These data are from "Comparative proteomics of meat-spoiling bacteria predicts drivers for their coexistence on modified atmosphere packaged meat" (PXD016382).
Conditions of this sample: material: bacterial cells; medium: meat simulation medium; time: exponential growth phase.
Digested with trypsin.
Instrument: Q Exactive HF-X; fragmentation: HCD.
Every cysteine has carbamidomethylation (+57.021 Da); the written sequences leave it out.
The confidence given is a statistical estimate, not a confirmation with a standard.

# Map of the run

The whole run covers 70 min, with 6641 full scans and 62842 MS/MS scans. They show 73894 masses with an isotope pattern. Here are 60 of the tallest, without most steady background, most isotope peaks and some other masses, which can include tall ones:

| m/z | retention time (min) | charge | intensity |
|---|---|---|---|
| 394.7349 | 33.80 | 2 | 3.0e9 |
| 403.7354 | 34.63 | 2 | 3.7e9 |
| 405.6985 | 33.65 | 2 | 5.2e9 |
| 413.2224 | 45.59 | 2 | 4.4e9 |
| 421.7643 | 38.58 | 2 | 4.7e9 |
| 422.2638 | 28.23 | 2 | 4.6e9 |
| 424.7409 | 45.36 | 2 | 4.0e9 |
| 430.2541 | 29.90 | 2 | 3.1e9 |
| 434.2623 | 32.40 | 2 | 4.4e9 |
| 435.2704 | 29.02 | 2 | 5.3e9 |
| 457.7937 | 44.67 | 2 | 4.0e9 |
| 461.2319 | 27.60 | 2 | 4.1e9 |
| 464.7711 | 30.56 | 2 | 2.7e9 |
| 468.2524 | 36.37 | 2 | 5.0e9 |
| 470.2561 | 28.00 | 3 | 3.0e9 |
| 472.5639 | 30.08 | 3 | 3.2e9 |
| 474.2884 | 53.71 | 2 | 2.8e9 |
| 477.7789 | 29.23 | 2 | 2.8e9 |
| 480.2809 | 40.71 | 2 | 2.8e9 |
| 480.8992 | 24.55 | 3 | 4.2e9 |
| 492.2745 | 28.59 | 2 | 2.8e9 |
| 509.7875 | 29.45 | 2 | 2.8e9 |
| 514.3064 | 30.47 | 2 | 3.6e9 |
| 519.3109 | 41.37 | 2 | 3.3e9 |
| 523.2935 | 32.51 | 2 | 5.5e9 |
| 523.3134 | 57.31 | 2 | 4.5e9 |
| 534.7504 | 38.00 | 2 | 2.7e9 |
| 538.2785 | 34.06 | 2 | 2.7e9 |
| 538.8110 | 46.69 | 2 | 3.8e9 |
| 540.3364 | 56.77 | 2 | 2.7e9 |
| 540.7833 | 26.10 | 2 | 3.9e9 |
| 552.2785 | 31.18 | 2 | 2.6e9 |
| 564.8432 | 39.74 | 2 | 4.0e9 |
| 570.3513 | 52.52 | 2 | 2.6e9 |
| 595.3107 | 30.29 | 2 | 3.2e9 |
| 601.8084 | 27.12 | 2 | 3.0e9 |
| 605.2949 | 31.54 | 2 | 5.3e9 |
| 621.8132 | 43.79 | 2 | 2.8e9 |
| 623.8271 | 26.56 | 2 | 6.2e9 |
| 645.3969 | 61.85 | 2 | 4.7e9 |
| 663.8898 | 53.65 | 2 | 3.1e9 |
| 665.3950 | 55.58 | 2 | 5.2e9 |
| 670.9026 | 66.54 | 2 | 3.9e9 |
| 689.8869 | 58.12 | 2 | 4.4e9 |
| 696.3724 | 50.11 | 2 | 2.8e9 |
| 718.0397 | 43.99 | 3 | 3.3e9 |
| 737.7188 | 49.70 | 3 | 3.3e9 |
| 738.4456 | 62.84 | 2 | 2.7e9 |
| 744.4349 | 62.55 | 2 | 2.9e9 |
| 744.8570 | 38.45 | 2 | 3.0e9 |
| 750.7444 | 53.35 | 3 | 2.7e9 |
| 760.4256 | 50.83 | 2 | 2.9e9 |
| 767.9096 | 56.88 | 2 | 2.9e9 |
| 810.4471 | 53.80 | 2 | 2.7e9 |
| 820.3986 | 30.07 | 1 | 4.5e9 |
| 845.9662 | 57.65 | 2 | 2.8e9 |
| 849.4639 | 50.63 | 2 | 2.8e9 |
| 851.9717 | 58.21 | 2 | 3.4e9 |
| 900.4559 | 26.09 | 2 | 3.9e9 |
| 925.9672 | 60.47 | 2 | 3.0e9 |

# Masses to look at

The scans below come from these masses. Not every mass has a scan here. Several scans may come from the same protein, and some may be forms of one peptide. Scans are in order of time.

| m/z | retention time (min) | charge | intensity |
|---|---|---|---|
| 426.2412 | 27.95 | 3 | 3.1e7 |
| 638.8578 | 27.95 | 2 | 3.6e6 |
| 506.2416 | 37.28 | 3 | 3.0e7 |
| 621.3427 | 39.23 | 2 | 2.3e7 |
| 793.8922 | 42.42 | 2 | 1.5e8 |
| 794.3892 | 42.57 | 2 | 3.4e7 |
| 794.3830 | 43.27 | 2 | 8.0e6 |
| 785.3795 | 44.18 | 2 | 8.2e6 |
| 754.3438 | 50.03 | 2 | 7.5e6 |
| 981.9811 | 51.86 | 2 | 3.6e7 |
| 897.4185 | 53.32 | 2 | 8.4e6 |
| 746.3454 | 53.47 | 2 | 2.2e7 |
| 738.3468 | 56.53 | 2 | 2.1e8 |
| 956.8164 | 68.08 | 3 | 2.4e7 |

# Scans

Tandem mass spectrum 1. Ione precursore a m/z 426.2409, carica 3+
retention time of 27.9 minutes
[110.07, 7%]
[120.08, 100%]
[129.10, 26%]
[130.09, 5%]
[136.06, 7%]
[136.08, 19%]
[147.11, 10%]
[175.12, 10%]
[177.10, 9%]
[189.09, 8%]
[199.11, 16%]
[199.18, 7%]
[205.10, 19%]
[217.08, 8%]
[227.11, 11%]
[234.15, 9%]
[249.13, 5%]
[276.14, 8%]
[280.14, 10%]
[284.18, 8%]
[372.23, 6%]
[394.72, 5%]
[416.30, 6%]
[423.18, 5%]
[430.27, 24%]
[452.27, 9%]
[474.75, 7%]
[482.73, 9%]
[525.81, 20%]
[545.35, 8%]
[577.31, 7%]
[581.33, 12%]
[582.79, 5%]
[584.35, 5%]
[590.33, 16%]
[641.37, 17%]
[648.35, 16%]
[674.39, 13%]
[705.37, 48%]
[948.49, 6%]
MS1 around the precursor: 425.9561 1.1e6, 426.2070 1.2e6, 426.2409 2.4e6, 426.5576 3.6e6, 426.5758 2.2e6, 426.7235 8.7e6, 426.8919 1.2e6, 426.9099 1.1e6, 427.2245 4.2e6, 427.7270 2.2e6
Fragment assignments:
m/z 120.08: F immonium
m/z 525.81: y8²⁺
m/z 199.11: a2
m/z 590.33: y9²⁺
m/z 674.39: y5
m/z 581.33: y9-H2O²⁺
m/z 227.11: b2
m/z 175.12: y1
m/z 452.27: y7²⁺
m/z 545.35: y4
m/z 416.30: y3
m/z 249.13: internal FT
Candidate: PEFTKEEIKR, secure
Apparently also in the isolation window: FGAM[Oxidation]PVSK (2+, m/z 426.72): y1 147.11, b2 205.10, y2 234.15, b3 276.14, b4 423.18, y4 430.27, y5 577.31, y6 648.35, y7 705.37

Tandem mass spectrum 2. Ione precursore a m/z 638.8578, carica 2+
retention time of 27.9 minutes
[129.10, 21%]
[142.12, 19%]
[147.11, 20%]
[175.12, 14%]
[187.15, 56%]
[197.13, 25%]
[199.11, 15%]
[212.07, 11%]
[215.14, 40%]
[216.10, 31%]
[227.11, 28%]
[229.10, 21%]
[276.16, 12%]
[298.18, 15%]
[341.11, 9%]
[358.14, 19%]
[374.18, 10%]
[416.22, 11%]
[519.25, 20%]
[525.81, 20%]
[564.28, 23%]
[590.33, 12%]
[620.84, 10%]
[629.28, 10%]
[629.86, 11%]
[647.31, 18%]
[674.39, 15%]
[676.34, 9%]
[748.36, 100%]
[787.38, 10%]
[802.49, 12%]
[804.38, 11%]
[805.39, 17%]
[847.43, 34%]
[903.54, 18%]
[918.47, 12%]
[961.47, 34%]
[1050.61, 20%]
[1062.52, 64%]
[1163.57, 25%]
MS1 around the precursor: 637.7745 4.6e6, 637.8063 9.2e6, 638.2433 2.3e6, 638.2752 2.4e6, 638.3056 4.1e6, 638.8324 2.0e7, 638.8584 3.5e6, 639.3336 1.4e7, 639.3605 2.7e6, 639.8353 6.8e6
Same neutral mass as scan 1, at another charge and at about the same time. The peaks in common include scan 1's b2, y1, y5, y8²⁺ and y9²⁺.
Fragment assignments:
m/z 227.11: b2
m/z 525.81: y8²⁺
m/z 1050.61: y8
m/z 903.54: y7
m/z 199.11: a2
m/z 674.39: y5
m/z 175.12: y1
m/z 802.49: y6
m/z 590.33: y9²⁺
m/z 629.86: precursor-H2O²⁺
m/z 374.18: b3
Candidate: PEFTKEEIKR, secure
Apparently also in the isolation window: ITTNVTQNEEK (2+, m/z 638.83): y1 147.11, b2 215.14, y2 276.16, y4 519.25, y5 647.31, y6 748.36, y7 847.43, y8 961.47, y9 1062.52, y10 1163.57

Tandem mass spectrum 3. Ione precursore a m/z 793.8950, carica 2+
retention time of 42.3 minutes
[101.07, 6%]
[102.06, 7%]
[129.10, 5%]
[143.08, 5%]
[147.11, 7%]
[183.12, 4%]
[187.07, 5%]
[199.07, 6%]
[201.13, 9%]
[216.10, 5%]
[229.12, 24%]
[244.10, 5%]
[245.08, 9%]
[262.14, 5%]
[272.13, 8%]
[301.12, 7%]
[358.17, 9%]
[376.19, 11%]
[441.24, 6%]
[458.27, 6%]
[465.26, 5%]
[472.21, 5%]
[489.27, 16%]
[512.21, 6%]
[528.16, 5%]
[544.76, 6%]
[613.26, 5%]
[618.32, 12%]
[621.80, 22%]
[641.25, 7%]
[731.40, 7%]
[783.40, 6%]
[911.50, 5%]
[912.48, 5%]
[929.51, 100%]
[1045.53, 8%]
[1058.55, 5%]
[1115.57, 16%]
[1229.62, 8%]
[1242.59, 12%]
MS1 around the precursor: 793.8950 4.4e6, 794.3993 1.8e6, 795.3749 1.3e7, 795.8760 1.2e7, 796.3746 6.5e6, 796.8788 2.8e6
Fragment assignments:
m/z 929.51: y8
m/z 229.12: b2
m/z 489.27: y4
m/z 1115.57: y10
m/z 618.32: y5
m/z 376.19: y3
m/z 201.13: a2
m/z 358.17: b3
m/z 245.08: internal DE
m/z 1229.62: y11
m/z 301.12: internal ENG
m/z 731.40: y6
m/z 641.25: b6-NH3
m/z 102.06: E immonium
m/z 147.11: y1
m/z 512.21: b5-NH3
m/z 441.24: internal EPTL
m/z 1058.55: y9
m/z 465.26: y8²⁺
m/z 244.10: internal EN
m/z 216.10: internal EN-CO
m/z 187.07: internal GE
m/z 911.50: y8-H2O
m/z 912.48: y8-NH3
m/z 262.14: y2
m/z 129.10: y1-H2O
m/z 472.21: b4
Candidate: LDENGEPTLELNDK, secure

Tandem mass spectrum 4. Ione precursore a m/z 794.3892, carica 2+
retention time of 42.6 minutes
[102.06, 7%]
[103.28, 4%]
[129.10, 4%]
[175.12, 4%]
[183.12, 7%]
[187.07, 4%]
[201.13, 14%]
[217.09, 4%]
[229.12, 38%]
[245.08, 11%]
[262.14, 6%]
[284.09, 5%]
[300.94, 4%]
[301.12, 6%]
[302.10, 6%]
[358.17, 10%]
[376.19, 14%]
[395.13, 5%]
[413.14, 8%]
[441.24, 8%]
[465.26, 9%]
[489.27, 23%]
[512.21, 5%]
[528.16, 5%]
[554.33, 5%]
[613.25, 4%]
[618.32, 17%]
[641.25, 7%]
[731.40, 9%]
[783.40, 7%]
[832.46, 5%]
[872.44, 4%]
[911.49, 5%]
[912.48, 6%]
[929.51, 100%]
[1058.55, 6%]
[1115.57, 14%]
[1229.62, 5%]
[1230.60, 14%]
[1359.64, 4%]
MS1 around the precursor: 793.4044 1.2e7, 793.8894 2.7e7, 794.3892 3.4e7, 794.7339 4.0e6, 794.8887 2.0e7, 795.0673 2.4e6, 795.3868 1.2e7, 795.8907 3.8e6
Compared with scan 3, this peptide measures about 0.99 Da heavier. Shared peaks include scan 3's y3, y4, y5, y6, y8, y8²⁺, y9 and y10. Shifted by that mass: that scan's y11 to 1230.60.
Fragment assignments:
m/z 929.51: y8
m/z 229.12: b2
m/z 489.27: y4
m/z 618.32: y5
m/z 201.13: a2
m/z 376.19: y3
m/z 1115.57: y10
m/z 1230.60: y11
m/z 245.08: internal DE
m/z 358.17: b3
m/z 465.26: y8²⁺
m/z 731.40: y6
m/z 441.24: internal EPTL
m/z 102.06: E immonium
m/z 641.25: b6-H2O
m/z 262.14: y2
m/z 912.48: y8-NH3
m/z 302.10: internal EN[Deamidated]G
m/z 1058.55: y9
m/z 911.49: y8-H2O
m/z 832.46: y7
m/z 512.21: b5-H2O
m/z 284.09: internal EN[Deamidated]G-H2O
m/z 554.33: internal PTLEL
m/z 187.07: internal GE
m/z 129.10: y1-H2O
m/z 1359.64: y12
m/z 217.09: internal DE-CO
Candidate: LDEN[Deamidated]GEPTLELNDK, probable

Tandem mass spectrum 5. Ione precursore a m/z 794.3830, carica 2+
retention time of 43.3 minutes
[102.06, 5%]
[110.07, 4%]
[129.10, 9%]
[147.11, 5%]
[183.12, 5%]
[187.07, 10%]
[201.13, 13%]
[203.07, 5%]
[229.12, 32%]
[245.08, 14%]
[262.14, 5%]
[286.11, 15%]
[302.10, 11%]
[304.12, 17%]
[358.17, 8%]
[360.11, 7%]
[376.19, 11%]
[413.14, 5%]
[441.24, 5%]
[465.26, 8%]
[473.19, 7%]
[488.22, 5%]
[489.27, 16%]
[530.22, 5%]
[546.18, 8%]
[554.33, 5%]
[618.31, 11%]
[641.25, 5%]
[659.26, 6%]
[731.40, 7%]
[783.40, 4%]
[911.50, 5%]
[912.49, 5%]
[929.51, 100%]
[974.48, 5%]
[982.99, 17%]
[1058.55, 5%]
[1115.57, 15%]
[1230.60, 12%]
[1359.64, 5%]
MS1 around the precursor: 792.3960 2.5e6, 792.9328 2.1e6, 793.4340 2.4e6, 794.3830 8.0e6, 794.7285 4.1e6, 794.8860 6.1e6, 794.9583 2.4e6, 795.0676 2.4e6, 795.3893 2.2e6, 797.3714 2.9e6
The same precursor as scan 4. The peaks in common include scan 4's y5, y6, y8, y8²⁺, y9, y10, y11 and y12.
Fragment assignments:
m/z 929.51: y8
m/z 229.12: b2
m/z 489.27: y4
m/z 1115.57: y10
m/z 245.08: internal DE
m/z 201.13: a2
m/z 1230.60: y11
m/z 376.19: y3
m/z 618.31: y5
m/z 302.10: internal EN[Deamidated]G
m/z 187.07: internal GE
m/z 129.10: y1-H2O
m/z 358.17: b3
m/z 465.26: y8²⁺
m/z 473.19: b4
m/z 731.40: y6
m/z 360.11: internal DEN[Deamidated]
m/z 659.26: b6
m/z 102.06: E immonium
m/z 1359.64: y12
m/z 262.14: y2
m/z 441.24: internal EPTL
m/z 530.22: b5
m/z 147.11: y1
m/z 641.25: b6-H2O
m/z 912.49: y8-NH3
m/z 1058.55: y9
m/z 911.50: y8-H2O
m/z 554.33: internal PTLEL
Candidate: LDEN[Deamidated]GEPTLELNDK, secure

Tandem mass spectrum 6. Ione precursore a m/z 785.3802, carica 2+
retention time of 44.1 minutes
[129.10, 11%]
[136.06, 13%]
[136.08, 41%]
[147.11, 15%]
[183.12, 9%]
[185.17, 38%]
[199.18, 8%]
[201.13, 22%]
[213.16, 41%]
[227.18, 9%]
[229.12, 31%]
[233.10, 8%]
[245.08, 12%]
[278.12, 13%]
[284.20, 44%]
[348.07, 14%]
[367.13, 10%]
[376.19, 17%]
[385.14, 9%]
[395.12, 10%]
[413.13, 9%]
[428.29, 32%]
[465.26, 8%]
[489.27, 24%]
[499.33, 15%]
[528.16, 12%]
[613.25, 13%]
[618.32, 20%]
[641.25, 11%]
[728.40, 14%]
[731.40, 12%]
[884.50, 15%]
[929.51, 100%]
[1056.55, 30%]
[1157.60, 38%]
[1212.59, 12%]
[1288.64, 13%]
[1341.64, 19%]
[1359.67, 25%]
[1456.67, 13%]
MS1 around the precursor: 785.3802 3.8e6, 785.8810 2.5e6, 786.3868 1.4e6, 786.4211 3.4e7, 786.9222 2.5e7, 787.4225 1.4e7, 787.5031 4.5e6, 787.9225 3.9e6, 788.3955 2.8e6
Compared with scan 3, the neutral mass is about 17.03 Da lighter. The peaks in common include scan 3's b2, y1, y3, y4, y5, y6, y8 and y8²⁺. Shifted by that mass: that scan's y11 to 1212.59.
Fragment assignments:
m/z 929.51: y8
m/z 229.12: b2
m/z 489.27: y4
m/z 201.13: a2
m/z 618.32: y5
m/z 1341.64: y12
m/z 376.19: y3
m/z 147.11: y1
m/z 613.25: a6
m/z 1456.67: y13
m/z 731.40: y6
m/z 1212.59: y11
m/z 129.10: y1-H2O
m/z 641.25: b6
m/z 413.13: internal EN[Ammonia-loss]GE
m/z 465.26: y8²⁺
Candidate: LDEN[Ammonia-loss]GEPTLELNDK, favoured

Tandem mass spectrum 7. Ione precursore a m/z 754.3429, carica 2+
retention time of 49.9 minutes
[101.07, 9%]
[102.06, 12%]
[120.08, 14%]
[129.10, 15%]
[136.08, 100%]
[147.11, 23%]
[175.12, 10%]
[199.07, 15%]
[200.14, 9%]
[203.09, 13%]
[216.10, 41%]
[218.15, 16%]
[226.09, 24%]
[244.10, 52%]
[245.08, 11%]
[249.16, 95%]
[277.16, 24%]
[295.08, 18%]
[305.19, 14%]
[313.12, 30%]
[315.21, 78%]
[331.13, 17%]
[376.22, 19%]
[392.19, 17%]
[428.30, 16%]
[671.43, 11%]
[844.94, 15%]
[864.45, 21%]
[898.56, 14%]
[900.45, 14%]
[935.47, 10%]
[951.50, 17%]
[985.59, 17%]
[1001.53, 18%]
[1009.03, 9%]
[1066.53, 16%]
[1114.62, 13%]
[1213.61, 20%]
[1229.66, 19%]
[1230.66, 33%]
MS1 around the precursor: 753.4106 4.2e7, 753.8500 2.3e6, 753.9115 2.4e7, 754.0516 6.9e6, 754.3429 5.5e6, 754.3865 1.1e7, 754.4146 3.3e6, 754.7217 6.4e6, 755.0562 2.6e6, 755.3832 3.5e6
Fragment assignments:
m/z 1213.61: y11
m/z 295.08: b2
m/z 951.50: y9
m/z 1066.53: y10
m/z 120.08: F immonium
m/z 102.06: E immonium
m/z 175.12: y1
Candidate: M[Oxidation]M[Oxidation]FDGSSIEGFVR, probable
Apparently also in the isolation window: NESLQNNFQALHNQFVASAK (3+, m/z 754.05): y1 147.11, y2 218.15, b2 244.10, y3 305.19, b3 331.13, y4 376.22, y9 1001.53, y10 1114.62

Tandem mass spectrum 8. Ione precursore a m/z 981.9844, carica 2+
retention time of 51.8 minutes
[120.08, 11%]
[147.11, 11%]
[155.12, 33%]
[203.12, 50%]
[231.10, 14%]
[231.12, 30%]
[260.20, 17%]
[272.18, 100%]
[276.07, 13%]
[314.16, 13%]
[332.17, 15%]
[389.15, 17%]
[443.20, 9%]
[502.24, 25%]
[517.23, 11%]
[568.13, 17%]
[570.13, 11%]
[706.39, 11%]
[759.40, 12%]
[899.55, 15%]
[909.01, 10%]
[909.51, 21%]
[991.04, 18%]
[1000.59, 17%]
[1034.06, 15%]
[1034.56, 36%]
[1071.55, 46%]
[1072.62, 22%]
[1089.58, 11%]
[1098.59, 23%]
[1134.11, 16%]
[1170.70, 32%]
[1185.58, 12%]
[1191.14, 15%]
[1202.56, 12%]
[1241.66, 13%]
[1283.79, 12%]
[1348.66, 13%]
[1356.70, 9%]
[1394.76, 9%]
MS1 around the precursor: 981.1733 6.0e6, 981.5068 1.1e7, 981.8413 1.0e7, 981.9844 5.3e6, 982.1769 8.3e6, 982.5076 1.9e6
Fragment assignments:
m/z 272.18: y2
m/z 502.24: b4
m/z 1185.58: y12
m/z 120.08: F immonium
Candidate: LICDIYNPGGTPFAGDPR, uncertain

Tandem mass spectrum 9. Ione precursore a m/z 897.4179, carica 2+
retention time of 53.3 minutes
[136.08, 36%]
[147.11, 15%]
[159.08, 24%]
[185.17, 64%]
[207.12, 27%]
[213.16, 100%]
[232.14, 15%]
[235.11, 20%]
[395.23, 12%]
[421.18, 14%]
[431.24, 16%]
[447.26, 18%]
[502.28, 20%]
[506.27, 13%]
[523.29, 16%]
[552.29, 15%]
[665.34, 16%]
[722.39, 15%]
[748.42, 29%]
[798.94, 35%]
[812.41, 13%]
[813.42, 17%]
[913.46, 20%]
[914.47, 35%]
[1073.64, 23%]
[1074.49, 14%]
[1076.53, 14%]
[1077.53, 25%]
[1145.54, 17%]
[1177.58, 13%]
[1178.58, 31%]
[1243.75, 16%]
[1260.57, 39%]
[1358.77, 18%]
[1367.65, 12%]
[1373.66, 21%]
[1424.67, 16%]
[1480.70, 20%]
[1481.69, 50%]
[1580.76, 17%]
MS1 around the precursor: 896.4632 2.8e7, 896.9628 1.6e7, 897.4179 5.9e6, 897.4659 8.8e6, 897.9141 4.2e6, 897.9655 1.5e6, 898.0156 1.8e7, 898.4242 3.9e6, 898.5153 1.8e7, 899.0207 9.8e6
Fragment assignments:
m/z 1260.57: y10
m/z 136.08: Y immonium
m/z 914.47: y7
m/z 207.12: a2
m/z 1373.66: y11
m/z 235.11: b2
m/z 1145.54: y9
m/z 523.29: y4
m/z 147.11: y1
m/z 421.18: b4
m/z 506.27: y4-NH3
m/z 395.23: y3
Candidate: YAN[Deamidated]AIDACDYIQTFK, secure

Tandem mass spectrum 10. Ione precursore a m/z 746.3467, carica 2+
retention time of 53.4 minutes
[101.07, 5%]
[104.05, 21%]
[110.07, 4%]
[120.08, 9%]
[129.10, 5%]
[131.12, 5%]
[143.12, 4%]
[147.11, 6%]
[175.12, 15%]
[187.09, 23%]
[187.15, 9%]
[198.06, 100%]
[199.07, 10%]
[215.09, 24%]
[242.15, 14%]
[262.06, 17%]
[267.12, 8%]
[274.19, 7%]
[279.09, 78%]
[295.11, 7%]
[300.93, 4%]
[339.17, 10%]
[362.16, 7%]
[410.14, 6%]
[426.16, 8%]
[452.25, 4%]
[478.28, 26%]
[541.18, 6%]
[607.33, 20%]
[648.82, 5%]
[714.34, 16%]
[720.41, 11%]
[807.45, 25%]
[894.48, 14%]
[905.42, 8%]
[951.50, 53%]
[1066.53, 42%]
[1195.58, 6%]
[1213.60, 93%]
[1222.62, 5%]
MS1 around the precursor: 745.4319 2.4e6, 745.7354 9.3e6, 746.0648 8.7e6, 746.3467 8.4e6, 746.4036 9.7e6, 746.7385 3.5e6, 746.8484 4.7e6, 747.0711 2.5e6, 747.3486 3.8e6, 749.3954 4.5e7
Relative to scan 7, the neutral mass is about 15.99 Da lighter. Recurring here: that scan's y1, y9, y10 and y11. Shifted by that mass: scan 7's b2 to 279.09.
Fragment assignments:
m/z 1213.60: y11
m/z 279.09: b2
m/z 951.50: y9
m/z 1066.53: y10
m/z 478.28: y4
m/z 807.45: y7
m/z 215.09: b2-CH4SO
m/z 104.05: M immonium
m/z 607.33: y5
m/z 714.34: precursor-CH4SO²⁺
m/z 175.12: y1
m/z 894.48: y8
m/z 720.41: y6
m/z 120.08: F immonium
m/z 267.12: internal M[Oxidation]F-CO
m/z 426.16: b3
m/z 362.16: b3-CH4SO
m/z 295.11: internal M[Oxidation]F
m/z 274.19: y2
m/z 541.18: b4
m/z 1195.58: y11-H2O
m/z 410.14: internal M[Oxidation]FD
Candidate: MM[Oxidation]FDGSSIEGFVR, probable; M[Oxidation]MFDGSSIEGFVR, outside chance

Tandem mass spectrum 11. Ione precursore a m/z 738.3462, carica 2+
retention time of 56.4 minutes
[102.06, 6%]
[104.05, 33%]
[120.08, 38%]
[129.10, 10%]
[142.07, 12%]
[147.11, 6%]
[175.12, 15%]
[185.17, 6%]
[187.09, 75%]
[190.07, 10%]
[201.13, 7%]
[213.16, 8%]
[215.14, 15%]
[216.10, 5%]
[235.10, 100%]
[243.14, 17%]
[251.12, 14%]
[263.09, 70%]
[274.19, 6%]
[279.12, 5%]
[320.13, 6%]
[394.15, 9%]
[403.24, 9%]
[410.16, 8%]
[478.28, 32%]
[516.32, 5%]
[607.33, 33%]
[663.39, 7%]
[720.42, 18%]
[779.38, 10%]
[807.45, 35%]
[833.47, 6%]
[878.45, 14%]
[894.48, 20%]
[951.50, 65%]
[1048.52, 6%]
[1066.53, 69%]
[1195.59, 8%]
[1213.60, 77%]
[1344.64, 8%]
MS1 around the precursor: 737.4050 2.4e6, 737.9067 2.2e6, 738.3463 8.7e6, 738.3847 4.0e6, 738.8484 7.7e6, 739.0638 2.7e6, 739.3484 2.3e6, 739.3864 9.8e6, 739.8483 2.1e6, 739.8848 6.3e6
Against scan 10, this peptide measures about 16.00 Da lighter. The peaks in common include scan 10's y4, y5, y6, y7, y8, y9, y10 and y11. Shifted by that mass: scan 10's b2 to 263.09, b3 to 410.16.
Fragment assignments:
m/z 235.10: a2
m/z 1213.60: y11
m/z 263.09: b2
m/z 1066.53: y10
m/z 951.50: y9
m/z 120.08: F immonium
m/z 807.45: y7
m/z 607.33: y5
m/z 104.05: M immonium
m/z 478.28: y4
m/z 894.48: y8
m/z 720.42: y6
m/z 243.14: internal IE
m/z 175.12: y1
m/z 215.14: internal IE-CO
m/z 251.12: internal MF-CO
m/z 394.15: internal MFD
m/z 1344.64: y12
m/z 410.16: b3
m/z 1195.59: y11-H2O
m/z 201.13: internal SI
m/z 102.06: E immonium
m/z 274.19: y2
m/z 1048.52: y10-H2O
m/z 320.13: internal FDG
m/z 279.12: internal MF
Candidate: MMFDGSSIEGFVR, secure
Apparently also in the isolation window: LGEHNIDVLEGNEQFINAAK (3+, m/z 737.72): y1 147.11, y4 403.24, y5 516.32, y6 663.39, b7 779.38, b8 878.45

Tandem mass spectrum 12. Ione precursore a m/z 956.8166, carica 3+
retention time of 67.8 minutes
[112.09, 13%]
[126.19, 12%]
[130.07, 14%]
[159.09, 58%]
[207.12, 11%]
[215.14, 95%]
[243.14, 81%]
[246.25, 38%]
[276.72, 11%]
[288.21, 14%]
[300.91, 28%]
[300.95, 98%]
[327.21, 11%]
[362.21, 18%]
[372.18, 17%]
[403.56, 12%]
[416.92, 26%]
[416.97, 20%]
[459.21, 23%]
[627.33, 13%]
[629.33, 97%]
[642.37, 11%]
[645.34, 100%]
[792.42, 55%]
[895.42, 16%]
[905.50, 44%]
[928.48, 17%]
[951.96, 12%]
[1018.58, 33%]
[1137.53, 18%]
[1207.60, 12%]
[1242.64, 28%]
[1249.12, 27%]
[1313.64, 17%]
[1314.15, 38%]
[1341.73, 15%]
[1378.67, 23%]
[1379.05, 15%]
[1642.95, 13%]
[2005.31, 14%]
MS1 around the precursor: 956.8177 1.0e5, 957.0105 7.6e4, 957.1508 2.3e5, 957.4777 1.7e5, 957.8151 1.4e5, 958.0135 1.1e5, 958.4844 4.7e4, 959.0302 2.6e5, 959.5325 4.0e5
Fragment assignments:
m/z 645.34: y6
m/z 215.14: a2
m/z 243.14: b2
m/z 159.09: W immonium
m/z 792.42: y7
m/z 905.50: y8
m/z 1314.15: y22²⁺ isotope
m/z 1018.58: y9
m/z 1249.12: y21²⁺
m/z 459.21: b4
m/z 362.21: y4
m/z 1137.53: b9
m/z 372.18: b3
m/z 1313.64: y22²⁺
m/z 627.33: y6-H2O
Candidate: IEESDMYLRPDLDSWLIFPWGTGK, probable

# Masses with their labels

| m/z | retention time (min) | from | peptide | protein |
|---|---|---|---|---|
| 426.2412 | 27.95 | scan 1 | PEFTKEEIKR | glnA |
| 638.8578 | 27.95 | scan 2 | PEFTKEEIKR | glnA |
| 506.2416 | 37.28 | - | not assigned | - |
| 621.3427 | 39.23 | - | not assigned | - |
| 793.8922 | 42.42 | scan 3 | LDENGEPTLELNDK | glnA |
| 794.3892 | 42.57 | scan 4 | LDEN[Deamidated]GEPTLELNDK | glnA |
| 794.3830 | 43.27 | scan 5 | LDEN[Deamidated]GEPTLELNDK | glnA |
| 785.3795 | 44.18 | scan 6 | LDEN[Ammonia-loss]GEPTLELNDK (uncertain) | glnA, if the peptide is right |
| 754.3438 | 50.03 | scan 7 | M[Oxidation]M[Oxidation]FDGSSIEGFVR | glnA |
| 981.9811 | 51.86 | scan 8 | LICDIYNPGGTPFAGDPR (uncertain) | glnA, if the peptide is right |
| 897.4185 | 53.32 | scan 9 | YAN[Deamidated]AIDACDYIQTFK | glnA |
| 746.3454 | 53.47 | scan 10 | MM[Oxidation]FDGSSIEGFVR (site uncertain) | glnA |
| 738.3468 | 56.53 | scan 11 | MMFDGSSIEGFVR | glnA |
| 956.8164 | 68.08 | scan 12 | IEESDMYLRPDLDSWLIFPWGTGK | glnA |

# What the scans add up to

- Scans 1, 2, 3, 4, 5, 7, 9, 10, 11 and 12: 5 peptides of Glutamine synthetase (glnA, A0AAW9JX88). These scans cover residues 2-11, 50-86, 140-153 and 201-215 of its 444 residues. Scans 6 and 8 may belong here too.